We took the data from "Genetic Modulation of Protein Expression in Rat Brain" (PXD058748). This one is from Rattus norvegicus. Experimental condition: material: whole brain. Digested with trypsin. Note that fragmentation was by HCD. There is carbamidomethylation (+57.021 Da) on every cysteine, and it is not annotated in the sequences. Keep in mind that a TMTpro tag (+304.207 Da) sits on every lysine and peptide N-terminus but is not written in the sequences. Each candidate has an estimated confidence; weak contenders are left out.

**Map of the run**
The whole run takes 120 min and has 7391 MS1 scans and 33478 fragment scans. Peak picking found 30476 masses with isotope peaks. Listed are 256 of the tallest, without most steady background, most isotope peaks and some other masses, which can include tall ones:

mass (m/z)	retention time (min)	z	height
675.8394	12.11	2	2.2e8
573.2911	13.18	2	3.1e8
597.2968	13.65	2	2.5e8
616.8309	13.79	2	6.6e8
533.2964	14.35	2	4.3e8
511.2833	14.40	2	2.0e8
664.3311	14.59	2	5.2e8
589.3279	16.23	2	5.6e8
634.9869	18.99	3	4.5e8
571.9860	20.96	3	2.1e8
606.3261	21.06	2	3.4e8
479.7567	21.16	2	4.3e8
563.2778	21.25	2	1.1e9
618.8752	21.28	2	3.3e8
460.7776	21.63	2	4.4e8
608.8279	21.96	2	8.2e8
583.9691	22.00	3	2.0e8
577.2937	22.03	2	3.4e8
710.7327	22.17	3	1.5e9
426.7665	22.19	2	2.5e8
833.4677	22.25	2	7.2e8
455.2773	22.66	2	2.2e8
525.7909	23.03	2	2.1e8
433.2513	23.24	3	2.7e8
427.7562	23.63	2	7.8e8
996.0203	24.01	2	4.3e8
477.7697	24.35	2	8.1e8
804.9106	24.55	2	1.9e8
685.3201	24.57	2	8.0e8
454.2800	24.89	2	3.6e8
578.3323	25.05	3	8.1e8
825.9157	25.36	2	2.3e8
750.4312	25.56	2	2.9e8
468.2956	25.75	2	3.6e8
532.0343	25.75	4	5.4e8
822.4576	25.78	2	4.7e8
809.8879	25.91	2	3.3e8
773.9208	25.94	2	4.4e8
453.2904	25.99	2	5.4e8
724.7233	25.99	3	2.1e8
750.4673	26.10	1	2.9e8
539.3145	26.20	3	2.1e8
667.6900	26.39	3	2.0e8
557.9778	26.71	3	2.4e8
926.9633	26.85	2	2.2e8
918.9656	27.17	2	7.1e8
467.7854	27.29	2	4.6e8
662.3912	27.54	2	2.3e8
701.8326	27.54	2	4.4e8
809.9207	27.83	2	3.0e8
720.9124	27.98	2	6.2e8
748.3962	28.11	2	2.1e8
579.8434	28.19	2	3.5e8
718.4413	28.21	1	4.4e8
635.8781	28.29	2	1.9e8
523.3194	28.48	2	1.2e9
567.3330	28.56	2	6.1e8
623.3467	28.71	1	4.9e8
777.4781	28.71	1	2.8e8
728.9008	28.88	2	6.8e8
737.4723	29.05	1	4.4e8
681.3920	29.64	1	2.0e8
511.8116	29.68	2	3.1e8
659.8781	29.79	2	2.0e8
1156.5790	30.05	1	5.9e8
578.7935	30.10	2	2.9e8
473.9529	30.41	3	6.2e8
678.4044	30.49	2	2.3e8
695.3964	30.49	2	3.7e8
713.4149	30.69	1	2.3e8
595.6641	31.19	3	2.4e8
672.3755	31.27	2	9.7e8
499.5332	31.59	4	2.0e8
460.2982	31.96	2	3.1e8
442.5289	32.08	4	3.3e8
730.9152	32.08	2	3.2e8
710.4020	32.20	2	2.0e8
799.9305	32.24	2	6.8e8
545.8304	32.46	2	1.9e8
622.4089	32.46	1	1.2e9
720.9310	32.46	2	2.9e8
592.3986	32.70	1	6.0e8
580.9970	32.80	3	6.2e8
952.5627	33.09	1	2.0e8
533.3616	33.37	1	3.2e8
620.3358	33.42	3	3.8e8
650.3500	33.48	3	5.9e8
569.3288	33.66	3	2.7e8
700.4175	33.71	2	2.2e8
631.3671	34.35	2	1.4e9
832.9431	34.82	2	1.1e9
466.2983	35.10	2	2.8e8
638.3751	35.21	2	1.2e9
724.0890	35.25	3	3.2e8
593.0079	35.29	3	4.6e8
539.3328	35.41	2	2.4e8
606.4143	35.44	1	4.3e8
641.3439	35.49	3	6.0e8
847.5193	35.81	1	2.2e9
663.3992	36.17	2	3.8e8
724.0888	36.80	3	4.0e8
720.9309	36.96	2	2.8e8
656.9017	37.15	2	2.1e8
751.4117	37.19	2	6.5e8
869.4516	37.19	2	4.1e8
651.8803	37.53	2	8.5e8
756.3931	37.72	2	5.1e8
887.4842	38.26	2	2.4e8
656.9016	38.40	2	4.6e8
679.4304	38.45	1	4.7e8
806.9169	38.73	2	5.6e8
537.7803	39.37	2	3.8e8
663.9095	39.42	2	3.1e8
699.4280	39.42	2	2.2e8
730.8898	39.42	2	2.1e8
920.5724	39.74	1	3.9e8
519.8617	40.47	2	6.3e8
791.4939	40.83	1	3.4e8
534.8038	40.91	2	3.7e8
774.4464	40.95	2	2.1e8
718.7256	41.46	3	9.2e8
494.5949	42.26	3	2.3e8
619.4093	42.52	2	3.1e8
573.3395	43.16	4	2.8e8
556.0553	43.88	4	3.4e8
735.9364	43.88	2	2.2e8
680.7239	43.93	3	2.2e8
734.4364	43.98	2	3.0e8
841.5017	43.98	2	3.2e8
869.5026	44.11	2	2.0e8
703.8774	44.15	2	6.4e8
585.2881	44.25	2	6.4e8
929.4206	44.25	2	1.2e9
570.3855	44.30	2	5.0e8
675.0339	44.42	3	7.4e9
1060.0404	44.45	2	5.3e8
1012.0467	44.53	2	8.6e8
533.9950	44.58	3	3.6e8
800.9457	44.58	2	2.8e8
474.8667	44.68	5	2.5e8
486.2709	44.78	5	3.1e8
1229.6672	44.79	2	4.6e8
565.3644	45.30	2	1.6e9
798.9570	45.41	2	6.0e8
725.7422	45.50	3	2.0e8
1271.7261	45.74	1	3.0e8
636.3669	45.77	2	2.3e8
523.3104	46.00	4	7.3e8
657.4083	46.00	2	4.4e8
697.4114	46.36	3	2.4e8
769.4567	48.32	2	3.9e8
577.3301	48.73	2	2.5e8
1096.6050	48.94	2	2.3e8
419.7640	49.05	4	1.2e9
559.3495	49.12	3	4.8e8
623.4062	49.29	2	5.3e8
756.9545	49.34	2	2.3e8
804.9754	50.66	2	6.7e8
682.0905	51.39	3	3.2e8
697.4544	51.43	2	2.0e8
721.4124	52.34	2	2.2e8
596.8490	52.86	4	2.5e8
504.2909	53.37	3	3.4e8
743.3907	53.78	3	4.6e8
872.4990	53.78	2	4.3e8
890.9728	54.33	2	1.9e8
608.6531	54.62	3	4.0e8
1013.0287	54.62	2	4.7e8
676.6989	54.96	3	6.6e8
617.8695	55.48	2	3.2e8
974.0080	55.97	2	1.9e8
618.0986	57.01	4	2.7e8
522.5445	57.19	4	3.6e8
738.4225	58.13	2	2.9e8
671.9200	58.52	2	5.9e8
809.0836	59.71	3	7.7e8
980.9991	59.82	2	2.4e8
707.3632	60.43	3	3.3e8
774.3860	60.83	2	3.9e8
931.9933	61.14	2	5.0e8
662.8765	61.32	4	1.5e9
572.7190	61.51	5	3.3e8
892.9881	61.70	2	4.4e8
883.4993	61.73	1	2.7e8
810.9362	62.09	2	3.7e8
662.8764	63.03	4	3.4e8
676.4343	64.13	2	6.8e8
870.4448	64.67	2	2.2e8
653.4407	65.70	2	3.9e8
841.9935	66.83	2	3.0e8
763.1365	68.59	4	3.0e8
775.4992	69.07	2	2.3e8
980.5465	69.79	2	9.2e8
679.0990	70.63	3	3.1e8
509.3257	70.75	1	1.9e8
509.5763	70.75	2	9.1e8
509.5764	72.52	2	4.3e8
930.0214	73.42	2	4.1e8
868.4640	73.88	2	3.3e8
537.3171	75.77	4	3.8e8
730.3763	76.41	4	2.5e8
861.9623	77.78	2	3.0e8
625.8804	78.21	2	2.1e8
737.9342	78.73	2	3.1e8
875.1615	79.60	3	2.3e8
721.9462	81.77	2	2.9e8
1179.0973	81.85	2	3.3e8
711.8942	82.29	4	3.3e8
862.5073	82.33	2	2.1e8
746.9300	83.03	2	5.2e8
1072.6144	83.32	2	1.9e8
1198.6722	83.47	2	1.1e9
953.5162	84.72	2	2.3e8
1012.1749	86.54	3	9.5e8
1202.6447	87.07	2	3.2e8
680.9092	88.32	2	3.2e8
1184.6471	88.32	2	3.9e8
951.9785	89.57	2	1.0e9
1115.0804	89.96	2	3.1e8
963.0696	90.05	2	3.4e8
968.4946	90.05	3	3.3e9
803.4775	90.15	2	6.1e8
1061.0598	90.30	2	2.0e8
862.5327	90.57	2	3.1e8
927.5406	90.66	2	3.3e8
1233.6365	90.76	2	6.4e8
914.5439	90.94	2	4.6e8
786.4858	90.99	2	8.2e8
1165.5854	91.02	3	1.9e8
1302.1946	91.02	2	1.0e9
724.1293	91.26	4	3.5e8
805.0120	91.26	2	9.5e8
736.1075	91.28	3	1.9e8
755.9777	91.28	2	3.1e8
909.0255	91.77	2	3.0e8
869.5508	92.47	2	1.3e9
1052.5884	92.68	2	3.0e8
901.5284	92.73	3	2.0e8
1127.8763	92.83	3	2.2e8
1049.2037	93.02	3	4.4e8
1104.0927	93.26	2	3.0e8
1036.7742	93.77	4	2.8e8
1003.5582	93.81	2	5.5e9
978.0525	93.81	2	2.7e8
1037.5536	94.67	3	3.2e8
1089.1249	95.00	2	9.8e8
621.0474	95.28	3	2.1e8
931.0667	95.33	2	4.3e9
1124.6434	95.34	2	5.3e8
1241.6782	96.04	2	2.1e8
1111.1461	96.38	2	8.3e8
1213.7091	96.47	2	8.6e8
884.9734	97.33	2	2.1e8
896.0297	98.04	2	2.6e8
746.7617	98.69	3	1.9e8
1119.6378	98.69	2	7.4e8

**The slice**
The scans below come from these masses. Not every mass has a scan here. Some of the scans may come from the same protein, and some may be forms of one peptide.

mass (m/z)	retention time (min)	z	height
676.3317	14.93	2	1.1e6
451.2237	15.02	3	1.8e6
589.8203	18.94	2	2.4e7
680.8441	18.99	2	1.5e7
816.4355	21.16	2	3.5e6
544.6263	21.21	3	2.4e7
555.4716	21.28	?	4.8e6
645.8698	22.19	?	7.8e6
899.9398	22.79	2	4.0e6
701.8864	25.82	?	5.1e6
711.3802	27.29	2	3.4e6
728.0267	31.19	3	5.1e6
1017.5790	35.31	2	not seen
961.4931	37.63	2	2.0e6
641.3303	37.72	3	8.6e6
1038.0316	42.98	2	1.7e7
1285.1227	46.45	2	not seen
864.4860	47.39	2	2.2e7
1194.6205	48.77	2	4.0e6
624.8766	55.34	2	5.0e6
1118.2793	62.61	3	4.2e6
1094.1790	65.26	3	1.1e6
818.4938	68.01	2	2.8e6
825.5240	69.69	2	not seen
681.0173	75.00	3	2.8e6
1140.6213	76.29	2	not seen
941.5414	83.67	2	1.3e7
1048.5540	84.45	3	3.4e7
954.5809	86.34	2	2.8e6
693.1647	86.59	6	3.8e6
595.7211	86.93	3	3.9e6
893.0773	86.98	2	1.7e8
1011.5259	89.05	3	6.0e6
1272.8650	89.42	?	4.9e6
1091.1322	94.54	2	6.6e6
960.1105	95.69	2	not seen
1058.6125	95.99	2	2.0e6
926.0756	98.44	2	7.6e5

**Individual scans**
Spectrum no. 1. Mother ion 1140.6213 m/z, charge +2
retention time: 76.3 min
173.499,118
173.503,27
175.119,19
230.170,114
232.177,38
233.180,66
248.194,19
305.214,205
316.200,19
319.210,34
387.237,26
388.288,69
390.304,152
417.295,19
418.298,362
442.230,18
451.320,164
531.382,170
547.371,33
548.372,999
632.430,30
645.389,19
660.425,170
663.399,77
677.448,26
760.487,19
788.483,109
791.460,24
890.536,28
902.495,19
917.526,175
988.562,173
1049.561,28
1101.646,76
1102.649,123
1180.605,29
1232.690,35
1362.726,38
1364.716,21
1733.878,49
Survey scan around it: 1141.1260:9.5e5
ID: LLEQEALMEQQDPK
Confidence: 99%
From: Formin-like 2 (Fmnl2, A0ABK0LBX3)
Fragment annotation: intact tag 305.214, a_1 390.304, b_1 418.298, int(QEAL) 442.230, y_1 451.320, b_2 531.382, y_2 548.372, a_3 632.430, y_3-H2O 645.389, b_3 660.425, y_3 663.399, a_4 760.487, b_4 788.483, y_4 791.460, y_5-NH3 902.495, b_5 917.526, b_6 988.562, b_7 1101.646, b_8 1232.690

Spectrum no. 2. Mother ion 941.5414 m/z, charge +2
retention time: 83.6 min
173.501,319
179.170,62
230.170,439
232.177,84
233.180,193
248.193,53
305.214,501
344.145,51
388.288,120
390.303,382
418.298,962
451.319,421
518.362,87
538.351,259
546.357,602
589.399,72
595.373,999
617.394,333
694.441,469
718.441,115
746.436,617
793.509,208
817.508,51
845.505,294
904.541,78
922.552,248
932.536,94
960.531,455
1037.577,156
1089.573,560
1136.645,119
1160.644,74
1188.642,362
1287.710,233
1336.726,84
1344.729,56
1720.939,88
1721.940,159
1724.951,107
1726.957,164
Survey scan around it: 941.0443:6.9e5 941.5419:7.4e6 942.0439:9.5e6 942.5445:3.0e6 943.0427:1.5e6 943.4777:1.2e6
ID: LQAEVDEVVGSK
Confidence: 99%
From: Cytochrome P450, family 46, subfamily a, polypeptide 1 (Cyp46a1, A0ABK0LFA2)
Fragment annotation: intact tag 305.214, int(EVD) 344.145, a_1 390.303, b_1 418.298, y_1 451.319, a_2 518.362, y_2 538.351, b_2 546.357, a_3 589.399, y_3 595.373, b_3 617.394, y_4 694.441, a_4 718.441, b_4 746.436, y_5 793.509, a_5 817.508, b_5 845.505, y_6-H2O 904.541, y_6 922.552, parent-H2O++ 932.536, b_6 960.531, y_7 1037.577, b_7 1089.573, y_8 1136.645, a_8 1160.644, b_8 1188.642, b_9 1287.710, y_10 1336.726, b_10 1344.729

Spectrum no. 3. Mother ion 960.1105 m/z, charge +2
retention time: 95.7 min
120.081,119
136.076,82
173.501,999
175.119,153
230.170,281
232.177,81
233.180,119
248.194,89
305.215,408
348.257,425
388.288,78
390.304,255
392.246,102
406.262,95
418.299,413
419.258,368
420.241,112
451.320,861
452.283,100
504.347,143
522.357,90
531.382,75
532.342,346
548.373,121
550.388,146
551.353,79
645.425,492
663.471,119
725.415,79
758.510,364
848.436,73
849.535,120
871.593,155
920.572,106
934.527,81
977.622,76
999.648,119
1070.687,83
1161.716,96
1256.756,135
ID: NIIILQAADLVK
Confidence: 99%
From: Rap guanine nucleotide exchange factor 5 (Rapgef5, A0A8I6A853)
Fragment annotation: intact tag 305.215, b_1 419.258, y_1 451.320, a_2 504.347, b_2 532.342, y_2 550.388, b_3 645.425, y_3 663.471, b_4 758.510, y_5 849.535, b_5 871.593, y_6 920.572, b_6 999.648, b_7 1070.687, y_8 1161.716, b_9 1256.756

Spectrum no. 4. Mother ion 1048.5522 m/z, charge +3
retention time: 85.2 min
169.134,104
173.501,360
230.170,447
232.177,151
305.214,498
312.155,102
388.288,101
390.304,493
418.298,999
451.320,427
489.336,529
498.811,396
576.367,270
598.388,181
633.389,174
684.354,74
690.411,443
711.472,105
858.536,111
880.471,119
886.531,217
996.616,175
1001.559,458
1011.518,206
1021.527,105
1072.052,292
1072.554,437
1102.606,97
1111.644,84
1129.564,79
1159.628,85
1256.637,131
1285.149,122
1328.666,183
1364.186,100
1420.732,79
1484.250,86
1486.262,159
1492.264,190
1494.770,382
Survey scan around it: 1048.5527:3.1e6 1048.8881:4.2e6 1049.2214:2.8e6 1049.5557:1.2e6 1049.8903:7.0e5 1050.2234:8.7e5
ID: LASGGPVDTGPEYQQEVDRELFK
Confidence: 99%
From: ATP synthase peripheral stalk subunit F6, mitochondrial (Atp5pf, P21571)
Fragment annotation: intact tag 305.214, int(PVD) 312.155, a_1 390.304, b_1 418.298, y_1 451.320, b_2 489.336, y_5++ 498.811, b_3 576.367, y_2 598.388, b_4 633.389, b_5 690.411, y_3 711.472, a_7 858.536, b_7 886.531, y_5 996.616, b_8 1001.559, y_14++ 1021.527, y_15++ 1072.052, y_15++ iso1 1072.554, b_9 1102.606, y_6 1111.644, y_16++ 1129.564, b_10 1159.628

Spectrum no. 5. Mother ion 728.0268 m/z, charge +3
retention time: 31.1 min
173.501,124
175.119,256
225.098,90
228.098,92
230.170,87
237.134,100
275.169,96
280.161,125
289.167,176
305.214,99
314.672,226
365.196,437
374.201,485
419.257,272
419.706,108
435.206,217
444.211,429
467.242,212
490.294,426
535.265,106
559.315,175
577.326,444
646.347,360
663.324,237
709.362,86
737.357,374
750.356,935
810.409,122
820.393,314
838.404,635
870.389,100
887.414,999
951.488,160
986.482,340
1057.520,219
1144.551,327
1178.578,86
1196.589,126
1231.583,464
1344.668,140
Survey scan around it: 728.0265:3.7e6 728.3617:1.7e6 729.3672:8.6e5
ID: NASCTLSSAVHSQCVTR
Confidence: 99%
From: Methylosome protein WDR77 (Wdr77, Q4QR85)
Fragment annotation: y_1 175.119, int(HS) 225.098, int(VH) 237.134, intact tag 305.214, b_1 419.257, y_7-H2O++ 435.206, y_7++ 444.211, b_2 490.294, y_4 535.265, b_3-H2O 559.315, b_3 577.326, y_5 663.324, a_4 709.362, b_4 737.357, y_6 750.356, a_5 810.409, b_5-H2O 820.393, b_5 838.404, y_7-NH3 870.389, y_7 887.414, b_6 951.488, y_8 986.482, y_9 1057.520, y_10 1144.551, b_9-H2O 1178.578, b_9 1196.589, y_11 1231.583, y_12 1344.668

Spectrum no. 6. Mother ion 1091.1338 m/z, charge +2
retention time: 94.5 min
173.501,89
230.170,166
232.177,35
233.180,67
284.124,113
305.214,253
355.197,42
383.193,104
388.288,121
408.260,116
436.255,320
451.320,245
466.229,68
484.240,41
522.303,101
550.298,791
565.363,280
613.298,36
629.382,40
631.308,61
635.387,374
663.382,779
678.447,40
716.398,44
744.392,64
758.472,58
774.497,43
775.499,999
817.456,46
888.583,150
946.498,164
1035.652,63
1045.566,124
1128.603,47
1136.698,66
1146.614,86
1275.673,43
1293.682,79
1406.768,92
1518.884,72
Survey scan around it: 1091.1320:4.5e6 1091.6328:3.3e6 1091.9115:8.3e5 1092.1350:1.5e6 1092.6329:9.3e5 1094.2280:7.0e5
ID: MNLPGEVTFLPLNK
Confidence: 99%
From: Structural maintenance of chromosomes protein 3 (Smc3, P97690)
Fragment annotation: int(PGE) 284.124, intact tag 305.214, int(PGEV) 383.193, a_1 408.260, b_1 436.255, y_1 451.320, int(PGEVT) 484.240, a_2 522.303, b_2 550.298, y_2 565.363, int(PGEVTF) 631.308, a_3 635.387, b_3 663.382, y_3 678.447, y_4-NH3 758.472, y_4 775.499, b_5 817.456, y_5 888.583, b_6 946.498, y_6 1035.652, b_7 1045.566, b_8-H2O 1128.603, y_7 1136.698, b_8 1146.614, b_9-H2O 1275.673, b_9 1293.682, b_10 1406.768, y_11 1518.884

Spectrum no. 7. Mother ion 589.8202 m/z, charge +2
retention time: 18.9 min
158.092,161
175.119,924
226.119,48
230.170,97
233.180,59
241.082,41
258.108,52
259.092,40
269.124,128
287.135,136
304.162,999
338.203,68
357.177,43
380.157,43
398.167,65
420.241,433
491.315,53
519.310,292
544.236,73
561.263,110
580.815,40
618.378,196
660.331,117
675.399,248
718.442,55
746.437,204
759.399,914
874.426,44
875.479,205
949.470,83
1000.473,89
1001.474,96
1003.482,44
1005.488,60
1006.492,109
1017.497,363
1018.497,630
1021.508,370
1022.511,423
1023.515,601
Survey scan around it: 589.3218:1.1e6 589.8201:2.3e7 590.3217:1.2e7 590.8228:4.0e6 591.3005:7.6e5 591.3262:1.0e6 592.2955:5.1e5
ID: DVVGAEER
Confidence: 99%
From: NADH:ubiquinone oxidoreductase subunit V3 (Ndufv3, G3V644)
Fragment annotation: y_1-NH3 158.092, y_1 175.119, int(EE-H2O) 241.082, int(GAE) 258.108, int(EE) 259.092, y_2-NH3 287.135, y_2 304.162, int(VGAE) 357.177, b_1 420.241, a_2 491.315, b_2 519.310, y_5-NH3 544.236, y_5 561.263, parent-H2O++ 580.815, b_3 618.378, y_6 660.331, b_4 675.399, a_5 718.442, b_5 746.437, y_7 759.399, b_6 875.479

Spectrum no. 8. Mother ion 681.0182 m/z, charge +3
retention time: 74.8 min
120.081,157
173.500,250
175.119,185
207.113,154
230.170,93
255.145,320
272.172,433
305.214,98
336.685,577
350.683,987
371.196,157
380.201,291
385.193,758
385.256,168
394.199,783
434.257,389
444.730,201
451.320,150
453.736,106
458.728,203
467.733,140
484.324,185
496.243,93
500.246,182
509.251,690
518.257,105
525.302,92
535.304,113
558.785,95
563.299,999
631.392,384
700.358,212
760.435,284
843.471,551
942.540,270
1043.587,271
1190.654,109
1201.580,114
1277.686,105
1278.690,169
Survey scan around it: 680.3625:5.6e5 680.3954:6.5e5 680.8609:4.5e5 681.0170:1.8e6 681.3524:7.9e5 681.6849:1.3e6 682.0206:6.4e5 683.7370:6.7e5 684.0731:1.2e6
ID: EEHSFTVM(ox)EFVLPR
Confidence: 99%
From: Alpha-1-inhibitor 3 (A1i3, P14046) (or a close relative)
Fragment annotation: imm(F) 120.081, y_1 175.119, y_2-NH3 255.145, y_2 272.172, intact tag 305.214, b_3++ 350.683, b_4-H2O++ 385.193, y_3 385.256, b_4++ 394.199, b_1 434.257, b_5-H2O++ 458.728, b_5++ 467.733, y_4 484.324, b_6-H2O++ 509.251, b_6++ 518.257, a_2 535.304, b_7-H2O++ 558.785, b_2 563.299, y_5 631.392, b_3 700.358, y_6 760.435, y_7-CH4SO 843.471, y_8-CH4SO 942.540, y_9-CH4SO 1043.587, y_10-CH4SO 1190.654, y_11-CH4SO 1277.686

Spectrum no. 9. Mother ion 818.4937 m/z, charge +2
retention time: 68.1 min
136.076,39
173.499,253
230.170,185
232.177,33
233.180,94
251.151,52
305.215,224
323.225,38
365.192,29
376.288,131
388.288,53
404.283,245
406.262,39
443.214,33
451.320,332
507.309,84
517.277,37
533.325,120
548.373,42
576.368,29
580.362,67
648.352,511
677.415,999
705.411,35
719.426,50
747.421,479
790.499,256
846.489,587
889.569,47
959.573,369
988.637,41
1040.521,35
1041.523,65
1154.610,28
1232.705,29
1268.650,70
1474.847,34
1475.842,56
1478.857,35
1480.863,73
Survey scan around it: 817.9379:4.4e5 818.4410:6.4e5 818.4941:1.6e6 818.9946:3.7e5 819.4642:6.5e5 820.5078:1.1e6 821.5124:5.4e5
ID: VEDVVLPEK
Confidence: 99%
From: Protein arginine methyltransferase 2 (Prmt2, Q6AYB9)
Fragment annotation: intact tag 305.215, a_1 376.288, b_1 404.283, int(EDVV) 443.214, y_1 451.320, b_2 533.325, y_2 580.362, b_3 648.352, y_3 677.415, a_4 719.426, b_4 747.421, y_4 790.499, b_5 846.489, y_5 889.569, b_6 959.573, y_6 988.637, y_8 1232.705

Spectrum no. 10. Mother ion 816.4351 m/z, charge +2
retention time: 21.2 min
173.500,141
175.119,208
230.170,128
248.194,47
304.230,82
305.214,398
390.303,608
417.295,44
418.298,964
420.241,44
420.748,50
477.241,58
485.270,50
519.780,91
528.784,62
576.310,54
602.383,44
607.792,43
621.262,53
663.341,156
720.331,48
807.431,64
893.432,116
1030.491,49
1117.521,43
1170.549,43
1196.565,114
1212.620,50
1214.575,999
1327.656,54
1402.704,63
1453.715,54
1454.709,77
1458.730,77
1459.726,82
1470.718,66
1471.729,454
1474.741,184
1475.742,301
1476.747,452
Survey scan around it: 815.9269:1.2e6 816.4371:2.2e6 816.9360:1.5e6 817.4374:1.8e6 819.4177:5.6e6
ID: LPSHTESVTSNR
Confidence: 99%
From: AP2-associated protein kinase 1 (Aak1, P0C1X8)
Fragment annotation: y_1 175.119, intact tag 305.214, a_1 390.303, b_1 418.298, y_4 477.241, b_6++ 485.270, b_7-H2O++ 519.780, b_7++ 528.784, y_5 576.310, b_3 602.383, y_11++ 607.792, y_6 663.341, parent-H2O++ 807.431, y_8 893.432, y_9 1030.491, y_10 1117.521, y_11-H2O 1196.565, y_11 1214.575

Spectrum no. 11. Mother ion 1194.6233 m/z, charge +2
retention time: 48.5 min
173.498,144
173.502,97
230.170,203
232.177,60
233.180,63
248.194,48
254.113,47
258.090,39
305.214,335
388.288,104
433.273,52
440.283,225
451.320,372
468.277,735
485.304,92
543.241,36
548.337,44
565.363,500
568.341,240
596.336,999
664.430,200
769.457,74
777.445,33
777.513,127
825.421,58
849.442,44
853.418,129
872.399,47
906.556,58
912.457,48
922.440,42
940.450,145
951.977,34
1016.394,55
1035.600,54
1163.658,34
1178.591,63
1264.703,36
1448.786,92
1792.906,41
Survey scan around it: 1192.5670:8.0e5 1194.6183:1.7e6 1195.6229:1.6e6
ID: YQPCSPSTQEELVNK
Confidence: 99%
From: Elongation factor G, mitochondrial (Gfm1, Q07803)
Fragment annotation: int(PC) 258.090, intact tag 305.214, a_1 440.283, y_1 451.320, b_1 468.277, int(PSTQE) 543.241, y_2-NH3 548.337, y_2 565.363, a_2 568.341, b_2 596.336, y_3 664.430, y_4 777.513, a_4 825.421, b_4 853.418, y_5 906.556, a_5 912.457, b_5-H2O 922.440, b_5 940.450, y_14-H2O++ 951.977, y_6 1035.600, y_7 1163.658, y_8 1264.703, y_10 1448.786, y_13 1792.906

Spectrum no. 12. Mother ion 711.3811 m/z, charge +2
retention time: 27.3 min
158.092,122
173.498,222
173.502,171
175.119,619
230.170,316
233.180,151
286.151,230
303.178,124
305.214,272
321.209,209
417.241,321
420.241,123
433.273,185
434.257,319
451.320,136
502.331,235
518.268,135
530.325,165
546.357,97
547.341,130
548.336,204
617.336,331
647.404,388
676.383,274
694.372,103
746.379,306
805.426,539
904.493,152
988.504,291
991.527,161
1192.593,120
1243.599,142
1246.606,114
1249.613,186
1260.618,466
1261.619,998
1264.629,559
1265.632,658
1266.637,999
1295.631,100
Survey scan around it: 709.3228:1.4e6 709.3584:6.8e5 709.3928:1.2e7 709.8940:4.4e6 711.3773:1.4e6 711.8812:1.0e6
ID: ELEEVSQQR
Confidence: 99%
From: Vacuolar protein sorting-associated protein 54 (Vps54, Q9JMK8)
Fragment annotation: y_1-NH3 158.092, y_1 175.119, y_2-NH3 286.151, y_2 303.178, intact tag 305.214, b_1 434.257, y_4 518.268, b_2 547.341, y_5 617.336, b_3 676.383, y_6 746.379, b_4 805.426, b_5 904.493, y_8 988.504, b_6 991.527

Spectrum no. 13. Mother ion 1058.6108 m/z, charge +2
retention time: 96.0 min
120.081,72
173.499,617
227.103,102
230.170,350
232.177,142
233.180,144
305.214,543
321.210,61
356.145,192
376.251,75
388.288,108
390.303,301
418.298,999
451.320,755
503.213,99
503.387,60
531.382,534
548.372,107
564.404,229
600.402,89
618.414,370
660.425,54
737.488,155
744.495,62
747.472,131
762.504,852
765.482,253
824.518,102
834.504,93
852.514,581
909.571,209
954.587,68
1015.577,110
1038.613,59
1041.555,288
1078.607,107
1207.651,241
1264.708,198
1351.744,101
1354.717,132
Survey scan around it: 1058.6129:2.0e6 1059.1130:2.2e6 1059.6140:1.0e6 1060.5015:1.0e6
ID: LLSFSPEEFPTLK
Confidence: 99%
From: Proline-rich coiled-coil 2B (Prrc2b, D3ZZ51)
Fragment annotation: imm(F) 120.081, int(PE) 227.103, intact tag 305.214, int(PEE) 356.145, a_1 390.303, b_1 418.298, y_1 451.320, int(PEEF) 503.213, a_2 503.387, b_2 531.382, y_2 564.404, b_3-H2O 600.402, b_3 618.414, a_4 737.488, y_4-H2O 744.495, b_4-H2O 747.472, y_4 762.504, b_4 765.482, a_5 824.518, b_5-H2O 834.504, b_5 852.514, y_5 909.571, y_6 1038.613, b_7 1078.607, b_8 1207.651, y_8 1264.708, y_9 1351.744, b_9 1354.717

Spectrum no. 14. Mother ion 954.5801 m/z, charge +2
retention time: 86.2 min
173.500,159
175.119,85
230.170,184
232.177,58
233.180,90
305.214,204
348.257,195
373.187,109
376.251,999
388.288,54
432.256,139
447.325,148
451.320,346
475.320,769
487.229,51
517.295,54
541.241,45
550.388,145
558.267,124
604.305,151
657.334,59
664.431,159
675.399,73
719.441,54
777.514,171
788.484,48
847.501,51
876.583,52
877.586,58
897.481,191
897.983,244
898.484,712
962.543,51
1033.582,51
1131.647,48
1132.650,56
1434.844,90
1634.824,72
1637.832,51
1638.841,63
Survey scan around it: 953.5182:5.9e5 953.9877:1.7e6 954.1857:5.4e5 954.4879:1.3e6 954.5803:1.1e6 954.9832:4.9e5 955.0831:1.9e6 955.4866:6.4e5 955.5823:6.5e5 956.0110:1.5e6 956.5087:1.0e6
ID: AVPFQNAVLNVK
Confidence: 99%
From: ADP-ribosylation factor like GTPase 15 (Arl15, A0ABK0LJG8)
Fragment annotation: intact tag 305.214, a_1 348.257, int(PFQ) 373.187, b_1 376.251, a_2 447.325, y_1 451.320, b_2 475.320, int(PFQN) 487.229, y_2 550.388, int(PFQNA) 558.267, int(PFQNAV) 657.334, y_3 664.431, b_4 719.441, y_4 777.514, b_5 847.501, y_5 876.583, y_5 iso1 877.586, b_8 1131.647, b_8 iso1 1132.650

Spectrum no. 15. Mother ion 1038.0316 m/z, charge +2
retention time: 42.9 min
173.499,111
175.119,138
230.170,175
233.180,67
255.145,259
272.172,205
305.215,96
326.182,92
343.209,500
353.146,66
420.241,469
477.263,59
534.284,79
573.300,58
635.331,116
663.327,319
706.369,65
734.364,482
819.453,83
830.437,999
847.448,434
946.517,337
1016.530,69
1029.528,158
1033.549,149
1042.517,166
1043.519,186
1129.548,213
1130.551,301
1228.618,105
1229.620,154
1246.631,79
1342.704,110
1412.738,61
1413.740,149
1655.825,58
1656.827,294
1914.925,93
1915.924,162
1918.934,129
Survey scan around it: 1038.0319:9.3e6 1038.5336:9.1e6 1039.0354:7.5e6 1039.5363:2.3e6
ID: DGGEALVSPDGTVTEAPR
Confidence: 99%
From: Adenosylhomocysteinase-like 2 (Ahcyl2, A0A8I6ABA9)
Fragment annotation: y_1 175.119, y_2-NH3 255.145, y_2 272.172, intact tag 305.215, y_3-NH3 326.182, y_3 343.209, b_1 420.241, b_2 477.263, b_3 534.284, y_5 573.300, a_4 635.331, b_4 663.327, a_5 706.369, b_5 734.364, a_6 819.453, y_8 830.437, b_6 847.448, b_7 946.517, parent-NH3++ 1029.528, b_8 1033.549, y_10 1042.517, y_10 iso1 1043.519, y_11 1129.548, y_12 1228.618, y_12 iso1 1229.620, y_14 1412.738, y_17 1655.825

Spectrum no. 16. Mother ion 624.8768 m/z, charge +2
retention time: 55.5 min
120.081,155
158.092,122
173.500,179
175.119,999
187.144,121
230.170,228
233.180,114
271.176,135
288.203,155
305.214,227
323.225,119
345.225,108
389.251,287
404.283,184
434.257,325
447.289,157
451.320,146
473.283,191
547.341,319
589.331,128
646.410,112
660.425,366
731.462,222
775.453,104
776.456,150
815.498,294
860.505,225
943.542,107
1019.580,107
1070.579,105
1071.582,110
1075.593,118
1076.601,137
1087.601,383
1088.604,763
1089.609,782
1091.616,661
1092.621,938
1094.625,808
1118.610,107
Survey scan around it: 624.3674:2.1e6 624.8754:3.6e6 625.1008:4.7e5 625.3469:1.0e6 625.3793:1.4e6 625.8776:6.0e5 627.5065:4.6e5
ID: EILAETIR
Confidence: 99%
From: Centrosomal protein of 76 kDa (Cep76, A6IXV7)
Fragment annotation: y_1-NH3 158.092, y_1 175.119, y_2-NH3 271.176, y_2 288.203, intact tag 305.214, y_3 389.251, b_1 434.257, b_2 547.341, y_5 589.331, b_3 660.425, b_4 731.462, y_7 815.498, b_5 860.505, b_6-H2O 943.542

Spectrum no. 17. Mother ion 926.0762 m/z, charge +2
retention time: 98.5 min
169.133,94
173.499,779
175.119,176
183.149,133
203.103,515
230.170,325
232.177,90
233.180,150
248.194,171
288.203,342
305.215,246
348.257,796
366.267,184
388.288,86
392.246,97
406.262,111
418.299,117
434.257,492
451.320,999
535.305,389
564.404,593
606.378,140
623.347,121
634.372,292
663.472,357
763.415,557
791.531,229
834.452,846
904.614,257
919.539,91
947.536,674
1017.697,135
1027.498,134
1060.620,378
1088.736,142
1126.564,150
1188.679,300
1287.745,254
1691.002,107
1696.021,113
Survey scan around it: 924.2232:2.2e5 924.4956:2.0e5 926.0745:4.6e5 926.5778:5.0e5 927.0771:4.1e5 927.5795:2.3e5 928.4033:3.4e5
ID: ETVEALLQVLK
Confidence: 99%
From: Methylenetetrahydrofolate reductase (Mthfr, A6IU41)
Fragment annotation: intact tag 305.215, a_1 406.262, b_1 434.257, y_1 451.320, b_2 535.305, y_2 564.404, a_3 606.378, b_3 634.372, y_3 663.472, b_4 763.415, y_4 791.531, b_5 834.452, y_5 904.614, a_6 919.539, b_6 947.536, y_6 1017.697, b_7 1060.620, y_7 1088.736, b_8 1188.679, b_9 1287.745

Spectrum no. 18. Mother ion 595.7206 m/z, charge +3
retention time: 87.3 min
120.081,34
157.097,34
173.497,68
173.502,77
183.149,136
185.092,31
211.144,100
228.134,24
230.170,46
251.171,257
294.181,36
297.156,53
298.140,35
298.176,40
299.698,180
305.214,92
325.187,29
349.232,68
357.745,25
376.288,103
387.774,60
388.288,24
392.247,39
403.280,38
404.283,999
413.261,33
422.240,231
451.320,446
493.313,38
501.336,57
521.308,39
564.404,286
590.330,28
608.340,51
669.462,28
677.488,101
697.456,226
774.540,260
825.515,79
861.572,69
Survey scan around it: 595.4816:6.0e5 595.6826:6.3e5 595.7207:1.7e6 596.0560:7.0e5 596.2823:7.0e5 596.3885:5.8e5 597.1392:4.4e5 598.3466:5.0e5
ID: VPPVQVSPLIK
Confidence: 99%
From: ATP synthase F(0) complex subunit e, mitochondrial (Atp5me, P29419)
Fragment annotation: int(SP-CO) 157.097, int(PL-CO) 183.149, int(SP) 185.092, int(PL) 211.144, int(VQ) 228.134, int(PPV) 294.181, int(SPL) 298.176, intact tag 305.214, int(PVQ) 325.187, a_1 376.288, y_4++ 387.774, b_1 404.283, int(PPVQ) 422.240, y_1 451.320, b_2 501.336, int(PPVQV) 521.308, y_2 564.404, int(PPVQVS) 608.340, a_4 669.462, y_3 677.488, b_4 697.456, y_4 774.540, b_5 825.515, y_5 861.572

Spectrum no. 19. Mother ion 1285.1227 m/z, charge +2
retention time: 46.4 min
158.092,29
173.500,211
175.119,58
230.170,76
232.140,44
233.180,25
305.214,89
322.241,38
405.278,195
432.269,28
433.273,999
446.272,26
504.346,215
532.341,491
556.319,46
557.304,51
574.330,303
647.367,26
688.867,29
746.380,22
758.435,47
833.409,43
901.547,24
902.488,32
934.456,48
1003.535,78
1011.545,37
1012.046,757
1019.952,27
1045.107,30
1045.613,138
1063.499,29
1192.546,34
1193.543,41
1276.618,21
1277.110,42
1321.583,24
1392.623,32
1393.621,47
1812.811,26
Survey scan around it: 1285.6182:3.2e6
ID: QVPEGSFQAEEETSGDQTLGR
Confidence: 99%
From: NADH:ubiquinone oxidoreductase subunit V3 (Ndufv3, G3V644)
Fragment annotation: y_1-NH3 158.092, y_1 175.119, y_2 232.140, intact tag 305.214, a_1 405.278, b_1 433.273, y_4 446.272, a_2 504.346, b_2 532.341, y_5-H2O 556.319, y_5-NH3 557.304, y_5 574.330, y_7 746.380, b_4 758.435, y_8 833.409, b_6 902.488, y_9 934.456, y_10 1063.499, y_11 1192.546, y_11 iso1 1193.543, y_12 1321.583, y_13 1392.623, y_13 iso1 1393.621

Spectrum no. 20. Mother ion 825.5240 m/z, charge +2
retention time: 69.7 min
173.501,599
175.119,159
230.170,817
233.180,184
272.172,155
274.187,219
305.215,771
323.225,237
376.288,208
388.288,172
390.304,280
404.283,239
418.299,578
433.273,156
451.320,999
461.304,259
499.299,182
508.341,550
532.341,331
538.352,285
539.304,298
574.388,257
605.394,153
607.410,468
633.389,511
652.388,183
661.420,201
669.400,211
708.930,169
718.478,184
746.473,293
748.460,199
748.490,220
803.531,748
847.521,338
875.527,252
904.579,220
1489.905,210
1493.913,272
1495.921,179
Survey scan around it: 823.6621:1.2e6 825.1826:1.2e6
ID: LNTITPVVGK
Confidence: 99%
From: Chromodomain-helicase-DNA-binding protein 8 (Chd8, Q9JIX5)
Fragment annotation: intact tag 305.215, a_1 390.304, b_1 418.299, y_1 451.320, y_2 508.341, b_2 532.341, a_3 605.394, y_3 607.410, b_3 633.389, a_4 718.478, b_4 746.473, y_5 803.531, b_5 847.521, y_6 904.579

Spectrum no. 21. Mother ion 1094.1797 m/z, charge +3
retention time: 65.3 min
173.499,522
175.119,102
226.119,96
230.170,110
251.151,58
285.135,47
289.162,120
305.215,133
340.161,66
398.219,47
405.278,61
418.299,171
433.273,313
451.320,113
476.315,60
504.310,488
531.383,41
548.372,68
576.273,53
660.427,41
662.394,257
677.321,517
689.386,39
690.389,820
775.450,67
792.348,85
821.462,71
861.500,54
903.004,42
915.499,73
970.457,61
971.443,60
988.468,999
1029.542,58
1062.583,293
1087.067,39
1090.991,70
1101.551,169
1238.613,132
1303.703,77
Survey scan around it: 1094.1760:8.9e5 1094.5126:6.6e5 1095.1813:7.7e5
ID: QAWPQNSSSCGTEGTFHLPVDTGTENR
Confidence: 99%
From: Family with sequence similarity 168, member A (Fam168a, A0A8I6A572)
Fragment annotation: y_1 175.119, int(PQ) 226.119, int(HL) 251.151, int(FH) 285.135, y_2 289.162, intact tag 305.215, int(PQN) 340.161, int(FHL) 398.219, a_1 405.278, b_1 433.273, a_2 476.315, b_2 504.310, y_5 576.273, a_3 662.394, y_6 677.321, b_3 690.389, y_7 792.348, b_5 915.499, y_9-H2O 970.457, y_9-NH3 971.443, y_9 988.468, b_6 1029.542, y_10 1101.551, y_11 1238.613

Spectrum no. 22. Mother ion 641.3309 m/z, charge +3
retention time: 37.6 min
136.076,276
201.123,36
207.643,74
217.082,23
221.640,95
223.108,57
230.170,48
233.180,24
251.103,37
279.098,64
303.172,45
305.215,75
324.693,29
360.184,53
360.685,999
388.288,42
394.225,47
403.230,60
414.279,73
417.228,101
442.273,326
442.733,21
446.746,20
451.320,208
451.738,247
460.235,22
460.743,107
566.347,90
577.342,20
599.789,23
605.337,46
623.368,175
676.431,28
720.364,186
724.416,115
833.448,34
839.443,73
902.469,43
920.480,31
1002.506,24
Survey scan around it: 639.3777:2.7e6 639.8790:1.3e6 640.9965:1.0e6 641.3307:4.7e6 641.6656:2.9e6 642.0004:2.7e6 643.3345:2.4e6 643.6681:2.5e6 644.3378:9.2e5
ID: HYDLSYDTGDK
Confidence: 99%
From: Glutamate decarboxylase 2 (Gad2, Q05683)
Fragment annotation: imm(Y) 136.076, int(LS) 201.123, int(DT) 217.082, b_1++ 221.640, int(SY-CO) 223.108, int(SY) 251.103, int(YD) 279.098, b_2++ 303.172, intact tag 305.215, b_3++ 360.685, a_1 414.279, b_4++ 417.228, b_1 442.273, y_1 451.320, b_5-H2O++ 451.738, b_5++ 460.743, y_2 566.347, a_2 577.342, b_7++ 599.789, b_2 605.337, y_3 623.368, b_3 720.364, y_4 724.416, b_4 833.448, y_5 839.443, b_5-H2O 902.469, b_5 920.480, y_6 1002.506

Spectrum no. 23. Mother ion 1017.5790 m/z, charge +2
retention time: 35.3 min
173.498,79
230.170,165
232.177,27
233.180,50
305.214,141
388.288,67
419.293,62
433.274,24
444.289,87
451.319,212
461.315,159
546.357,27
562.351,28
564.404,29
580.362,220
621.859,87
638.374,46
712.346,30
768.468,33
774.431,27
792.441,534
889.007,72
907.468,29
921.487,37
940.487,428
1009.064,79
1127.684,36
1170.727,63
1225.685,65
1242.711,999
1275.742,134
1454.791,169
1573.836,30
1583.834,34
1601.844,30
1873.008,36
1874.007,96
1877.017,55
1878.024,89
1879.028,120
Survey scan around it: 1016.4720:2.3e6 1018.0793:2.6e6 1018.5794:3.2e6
ID: RPQVTLQDPDEK
Confidence: 90%
From: NADH-cytochrome b5 reductase 1 (Cyb5r1, Q5EB81)
Fragment annotation: intact tag 305.214, y_1 451.319, b_1 461.315, y_2-H2O 562.351, y_2 580.362, b_8++ 621.859, b_4-NH3 768.468, y_4-H2O 774.431, y_4 792.441, y_5 907.468, parent-NH3++ 1009.064, b_7 1127.684, b_8-NH3 1225.685, b_8 1242.711, b_10 1454.791, y_11 1573.836, b_11 1583.834

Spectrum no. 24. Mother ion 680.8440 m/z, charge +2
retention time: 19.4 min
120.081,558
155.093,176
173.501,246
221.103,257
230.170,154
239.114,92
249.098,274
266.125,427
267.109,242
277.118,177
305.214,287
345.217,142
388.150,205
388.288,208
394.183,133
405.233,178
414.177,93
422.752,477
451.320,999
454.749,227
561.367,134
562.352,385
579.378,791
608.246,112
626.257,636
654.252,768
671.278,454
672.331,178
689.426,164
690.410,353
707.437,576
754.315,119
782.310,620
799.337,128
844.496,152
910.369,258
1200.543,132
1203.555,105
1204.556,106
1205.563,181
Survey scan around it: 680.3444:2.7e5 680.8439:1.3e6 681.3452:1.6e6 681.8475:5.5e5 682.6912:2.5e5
ID: no confident match

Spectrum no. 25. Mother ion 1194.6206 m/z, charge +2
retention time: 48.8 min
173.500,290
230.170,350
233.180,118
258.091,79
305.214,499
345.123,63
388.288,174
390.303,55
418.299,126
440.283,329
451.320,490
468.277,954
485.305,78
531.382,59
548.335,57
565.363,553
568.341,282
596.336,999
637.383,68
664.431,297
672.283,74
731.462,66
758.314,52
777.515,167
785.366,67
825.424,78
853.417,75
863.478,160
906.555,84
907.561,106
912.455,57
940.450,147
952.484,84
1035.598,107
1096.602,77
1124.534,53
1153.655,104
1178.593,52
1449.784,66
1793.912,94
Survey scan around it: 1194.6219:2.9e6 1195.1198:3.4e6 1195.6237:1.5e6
Same precursor as scan 11 and at about the same time. The peaks in common include scan 11's b_4, b_5, y_1, y_2, y_3, y_4, y_5 and y_6.
ID: YQPCSPSTQEELVNK
Confidence: 99%
From: Elongation factor G, mitochondrial (Gfm1, Q07803)
Fragment annotation: int(PC) 258.091, intact tag 305.214, int(PCS) 345.123, a_1 440.283, y_1 451.320, b_1 468.277, y_2-NH3 548.335, y_2 565.363, a_2 568.341, b_2 596.336, y_3 664.431, int(PSTQEE) 672.283, y_4 777.515, a_4 825.424, b_4 853.417, y_5 906.555, a_5 912.455, b_5 940.450, y_6 1035.598, b_7 1124.534

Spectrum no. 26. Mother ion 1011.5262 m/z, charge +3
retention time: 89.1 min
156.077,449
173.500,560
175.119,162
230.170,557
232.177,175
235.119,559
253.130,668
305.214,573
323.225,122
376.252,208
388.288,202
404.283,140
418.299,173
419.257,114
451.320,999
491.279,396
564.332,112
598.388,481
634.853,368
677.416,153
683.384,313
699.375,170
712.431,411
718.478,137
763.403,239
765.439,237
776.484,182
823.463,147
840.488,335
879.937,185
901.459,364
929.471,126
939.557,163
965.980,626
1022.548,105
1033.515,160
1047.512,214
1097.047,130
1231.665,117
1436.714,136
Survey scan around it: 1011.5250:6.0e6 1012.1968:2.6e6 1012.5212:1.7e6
ID: ADETKDEQFEEYVQNFK
Confidence: 99%
From: Amphiphysin (Amph, O08838)
Fragment annotation: intact tag 305.214, b_1 376.252, y_1 451.320, b_2 491.279, y_2 598.388, b_6++ 634.853, b_7++ 699.375, y_3 712.431, b_8++ 763.403, y_4-NH3 823.463, y_4 840.488, b_10++ 901.459, y_5 939.557, b_11++ 965.980, b_12++ 1047.512, b_13++ 1097.047, y_7 1231.665

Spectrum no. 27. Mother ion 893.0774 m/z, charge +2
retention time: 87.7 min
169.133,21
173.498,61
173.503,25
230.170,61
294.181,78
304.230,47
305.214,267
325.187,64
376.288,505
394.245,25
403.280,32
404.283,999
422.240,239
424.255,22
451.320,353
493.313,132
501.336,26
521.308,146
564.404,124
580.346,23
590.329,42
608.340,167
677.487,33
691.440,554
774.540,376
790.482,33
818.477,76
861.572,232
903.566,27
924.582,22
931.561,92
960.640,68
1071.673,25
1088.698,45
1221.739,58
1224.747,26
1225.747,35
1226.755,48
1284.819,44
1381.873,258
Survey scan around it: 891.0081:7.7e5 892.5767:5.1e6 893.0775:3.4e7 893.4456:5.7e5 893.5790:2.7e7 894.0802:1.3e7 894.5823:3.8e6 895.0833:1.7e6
Same neutral mass as scan 18, in a different charge state and at about the same time. Recurring here: scan 18's b_1, b_2, y_1, y_2, y_3, y_4 and y_5.
ID: VPPVQVSPLIK
Confidence: 99%
From: ATP synthase F(0) complex subunit e, mitochondrial (Atp5me, P29419)
Fragment annotation: int(PPV) 294.181, intact tag 305.214, int(PVQ) 325.187, a_1 376.288, b_1 404.283, int(PPVQ) 422.240, int(PVQV) 424.255, y_1 451.320, b_2 501.336, int(PPVQV) 521.308, y_2 564.404, int(PPVQVS) 608.340, y_3 677.487, y_10++ 691.440, y_4 774.540, y_5 861.572, b_6 924.582, y_6 960.640, y_7-NH3 1071.673, y_7 1088.698, y_9 1284.819, y_10 1381.873

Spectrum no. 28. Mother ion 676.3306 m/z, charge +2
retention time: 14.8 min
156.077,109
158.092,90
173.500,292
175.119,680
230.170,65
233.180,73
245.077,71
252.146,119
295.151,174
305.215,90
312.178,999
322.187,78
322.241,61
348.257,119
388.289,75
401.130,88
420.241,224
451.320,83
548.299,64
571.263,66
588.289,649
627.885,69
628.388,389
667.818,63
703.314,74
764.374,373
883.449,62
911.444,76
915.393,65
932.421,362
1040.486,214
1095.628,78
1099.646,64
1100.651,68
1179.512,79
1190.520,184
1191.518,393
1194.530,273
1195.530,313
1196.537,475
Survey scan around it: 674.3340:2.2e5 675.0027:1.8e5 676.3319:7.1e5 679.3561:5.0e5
ID: DQTDFEHR
Confidence: 99%
From: ATP-dependent 6-phosphofructokinase, muscle type (Pfkm, P47858)
Fragment annotation: y_1-NH3 158.092, y_1 175.119, y_2-NH3 295.151, intact tag 305.215, y_2 312.178, b_1 420.241, b_2 548.299, y_4-NH3 571.263, y_4 588.289, parent-NH3++ 667.818, y_5 703.314, b_4 764.374, a_5 883.449, b_5 911.444, y_7-NH3 915.393, y_7 932.421, b_6 1040.486

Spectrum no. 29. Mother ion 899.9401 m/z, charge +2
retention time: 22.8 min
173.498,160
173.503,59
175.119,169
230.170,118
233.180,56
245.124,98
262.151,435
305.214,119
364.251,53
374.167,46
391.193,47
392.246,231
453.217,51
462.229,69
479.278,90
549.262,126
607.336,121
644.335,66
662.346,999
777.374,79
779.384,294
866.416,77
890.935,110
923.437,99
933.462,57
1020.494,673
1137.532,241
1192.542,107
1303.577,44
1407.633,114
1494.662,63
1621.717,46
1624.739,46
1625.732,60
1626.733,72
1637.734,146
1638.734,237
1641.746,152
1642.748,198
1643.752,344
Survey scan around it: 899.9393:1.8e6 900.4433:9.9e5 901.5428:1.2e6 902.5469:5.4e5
ID: SSQGDSGVDLSAESR
Confidence: 99%
From: Proline-rich coiled-coil 2B (Prrc2b, D3ZZ51)
Fragment annotation: y_1 175.119, y_2-NH3 245.124, y_2 262.151, intact tag 305.214, a_1 364.251, y_3-NH3 374.167, y_3 391.193, b_1 392.246, y_4 462.229, b_2 479.278, y_5 549.262, b_3 607.336, y_6-H2O 644.335, y_6 662.346, y_7 777.374, b_5 779.384, b_6 866.416, parent-H2O++ 890.935, b_7 923.437, y_9 933.462, y_10 1020.494, b_9 1137.532, y_12 1192.542, y_13-NH3 1303.577, y_14 1407.633

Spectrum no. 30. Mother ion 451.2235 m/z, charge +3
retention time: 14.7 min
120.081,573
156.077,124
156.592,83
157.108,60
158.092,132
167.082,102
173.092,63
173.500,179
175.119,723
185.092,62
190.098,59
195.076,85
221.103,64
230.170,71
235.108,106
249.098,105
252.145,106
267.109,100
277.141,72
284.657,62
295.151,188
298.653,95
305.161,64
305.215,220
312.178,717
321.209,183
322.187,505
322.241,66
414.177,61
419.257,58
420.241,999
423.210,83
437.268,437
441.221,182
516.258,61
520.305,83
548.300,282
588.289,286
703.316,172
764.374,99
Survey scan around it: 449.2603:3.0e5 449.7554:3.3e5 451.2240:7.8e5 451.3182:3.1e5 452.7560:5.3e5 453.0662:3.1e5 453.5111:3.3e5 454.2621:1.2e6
Same neutral mass as scan 28, in a different charge state and at about the same time. Shared peaks include that scan's b_1, b_2, b_4, y_1, y_2, y_4 and y_5.
ID: DQTDFEHR
Confidence: 99%
From: ATP-dependent 6-phosphofructokinase, muscle type (Pfkm, P47858)
Fragment annotation: imm(F) 120.081, y_2++ 156.592, y_1-H2O 157.108, y_1-NH3 158.092, y_1 175.119, int(EH-H2O) 249.098, int(EH) 267.109, y_2-NH3 295.151, intact tag 305.215, y_2 312.178, int(FEH) 414.177, b_1 420.241, y_3-H2O 423.210, y_3 441.221, a_2 520.305, b_2 548.300, y_4 588.289, y_5 703.316, b_4 764.374

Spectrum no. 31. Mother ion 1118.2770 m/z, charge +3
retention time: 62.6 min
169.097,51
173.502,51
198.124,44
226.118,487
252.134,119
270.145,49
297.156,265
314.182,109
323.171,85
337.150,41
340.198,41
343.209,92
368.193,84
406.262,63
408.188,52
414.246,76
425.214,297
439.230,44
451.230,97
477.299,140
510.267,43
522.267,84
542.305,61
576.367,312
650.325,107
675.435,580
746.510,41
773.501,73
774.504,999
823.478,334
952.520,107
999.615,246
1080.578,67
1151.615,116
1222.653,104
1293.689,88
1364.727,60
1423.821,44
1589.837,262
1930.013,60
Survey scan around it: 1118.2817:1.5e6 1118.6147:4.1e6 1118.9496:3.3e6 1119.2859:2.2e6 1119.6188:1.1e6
ID: TAVVVPQPQAQPATAPQAAAAQEPAIQAPAR
Confidence: 99%
From: a variant or close relative of AP2-associated protein kinase 1 (Aak1, P0C1X8)
Fragment annotation: int(PA) 169.097, int(PQ-CO) 198.124, int(PQ) 226.118, int(PAT-H2O) 252.134, int(PAT) 270.145, int(PQA) 297.156, int(PQP) 323.171, y_3 343.209, int(AQPA) 368.193, b_1 406.262, y_4 414.246, int(QPQA) 425.214, int(PQAAA) 439.230, int(PQPQ) 451.230, b_2 477.299, int(PQAAAA) 510.267, int(PQPQA) 522.267, y_5 542.305, b_3 576.367, int(PQPQAQ) 650.325, b_4 675.435, a_5 746.510, b_5 774.504, y_8 823.478, y_9 952.520, b_7 999.615, y_10 1080.578, y_11 1151.615, y_12 1222.653, y_13 1293.689, y_14 1364.727, b_11 1423.821, y_16 1589.837, y_20 1930.013

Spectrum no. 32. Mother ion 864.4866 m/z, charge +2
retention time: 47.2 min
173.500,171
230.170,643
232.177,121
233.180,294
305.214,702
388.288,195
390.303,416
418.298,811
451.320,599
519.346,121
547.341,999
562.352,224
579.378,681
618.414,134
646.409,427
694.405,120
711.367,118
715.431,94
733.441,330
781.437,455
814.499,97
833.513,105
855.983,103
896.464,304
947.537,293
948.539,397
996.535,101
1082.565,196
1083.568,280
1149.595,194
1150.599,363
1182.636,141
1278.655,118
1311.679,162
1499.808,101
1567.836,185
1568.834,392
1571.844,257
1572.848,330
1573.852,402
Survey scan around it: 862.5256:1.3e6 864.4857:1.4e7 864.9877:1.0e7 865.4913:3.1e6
ID: LEVSVDSDQK
Confidence: 99%
From: Integrin subunit alpha V (Itgav, F1LZX9)
Fragment annotation: intact tag 305.214, a_1 390.303, b_1 418.298, y_1 451.320, a_2 519.346, b_2 547.341, y_2-NH3 562.352, y_2 579.378, a_3 618.414, b_3 646.409, y_3 694.405, b_4-H2O 715.431, b_4 733.441, y_4 781.437, b_5-H2O 814.499, y_5 896.464, b_6 947.537, y_7 1082.565, b_8 1149.595

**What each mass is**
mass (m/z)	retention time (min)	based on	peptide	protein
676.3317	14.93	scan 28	DQTDFEHR	Pfkm
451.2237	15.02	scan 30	DQTDFEHR	Pfkm
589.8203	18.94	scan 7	DVVGAEER	Ndufv3
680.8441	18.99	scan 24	unlabelled	-
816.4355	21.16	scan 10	LPSHTESVTSNR	Aak1
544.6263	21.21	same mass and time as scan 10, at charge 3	LPSHTESVTSNR	Aak1
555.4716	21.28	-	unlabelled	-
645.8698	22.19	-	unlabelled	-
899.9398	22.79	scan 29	SSQGDSGVDLSAESR	Prrc2b
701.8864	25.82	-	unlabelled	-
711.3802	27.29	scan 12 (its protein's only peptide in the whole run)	ELEEVSQQR	Vps54 (rests on one peptide)
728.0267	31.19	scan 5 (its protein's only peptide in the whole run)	NASCTLSSAVHSQCVTR	Wdr77 (rests on one peptide)
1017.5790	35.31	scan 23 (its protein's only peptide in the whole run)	RPQVTLQDPDEK	Cyb5r1 (rests on one peptide)
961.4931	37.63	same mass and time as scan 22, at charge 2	HYDLSYDTGDK	Gad2
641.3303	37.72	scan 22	HYDLSYDTGDK	Gad2
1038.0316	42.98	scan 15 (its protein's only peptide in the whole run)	DGGEALVSPDGTVTEAPR	Ahcyl2 (rests on one peptide)
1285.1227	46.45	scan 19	QVPEGSFQAEEETSGDQTLGR	Ndufv3
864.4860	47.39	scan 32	LEVSVDSDQK	Itgav
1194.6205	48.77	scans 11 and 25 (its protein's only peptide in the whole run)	YQPCSPSTQEELVNK	Gfm1 (rests on one peptide)
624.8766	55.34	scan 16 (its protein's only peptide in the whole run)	EILAETIR	Cep76 (rests on one peptide)
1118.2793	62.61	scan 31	TAVVVPQPQAQPATAPQAAAAQEPAIQAPAR	a variant or close relative of Aak1
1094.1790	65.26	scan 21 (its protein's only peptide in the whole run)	QAWPQNSSSCGTEGTFHLPVDTGTENR	Fam168a (rests on one peptide)
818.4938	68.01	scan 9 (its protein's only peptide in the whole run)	VEDVVLPEK	Prmt2 (rests on one peptide)
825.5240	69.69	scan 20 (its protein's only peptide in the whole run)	LNTITPVVGK	Chd8 (rests on one peptide)
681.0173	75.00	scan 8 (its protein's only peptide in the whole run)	EEHSFTVM(ox)EFVLPR	A1i3 (or a close relative) (rests on one peptide)
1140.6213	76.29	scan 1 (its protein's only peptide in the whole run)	LLEQEALMEQQDPK	Fmnl2 (rests on one peptide)
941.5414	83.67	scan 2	LQAEVDEVVGSK	Cyp46a1
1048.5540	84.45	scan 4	LASGGPVDTGPEYQQEVDRELFK	Atp5pf
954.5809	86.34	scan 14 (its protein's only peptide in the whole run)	AVPFQNAVLNVK	Arl15 (rests on one peptide)
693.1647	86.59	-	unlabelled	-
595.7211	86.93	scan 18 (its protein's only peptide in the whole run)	VPPVQVSPLIK	Atp5me (rests on one peptide)
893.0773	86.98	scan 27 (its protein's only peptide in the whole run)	VPPVQVSPLIK	Atp5me (rests on one peptide)
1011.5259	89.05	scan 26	ADETKDEQFEEYVQNFK	Amph
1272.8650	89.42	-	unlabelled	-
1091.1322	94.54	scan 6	MNLPGEVTFLPLNK	Smc3
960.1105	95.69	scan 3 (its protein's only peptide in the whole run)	NIIILQAADLVK	Rapgef5 (rests on one peptide)
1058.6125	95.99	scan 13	LLSFSPEEFPTLK	Prrc2b
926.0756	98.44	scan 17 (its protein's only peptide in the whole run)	ETVEALLQVLK	Mthfr (rests on one peptide)

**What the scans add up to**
- Scans 7 and 19: 2 peptides of NADH:ubiquinone oxidoreductase subunit V3 (Ndufv3, G3V644). These scans cover residues 58-65 and 339-359 of its 458 residues.
- Scans 10 and 31: 2 peptides of AP2-associated protein kinase 1 (Aak1, P0C1X8) or of its close relatives.
- Scans 13 and 29: 2 peptides of Proline-rich coiled-coil 2B (Prrc2b, D3ZZ51). These scans cover residues 164-176 and 1678-1692 of its 2240 residues.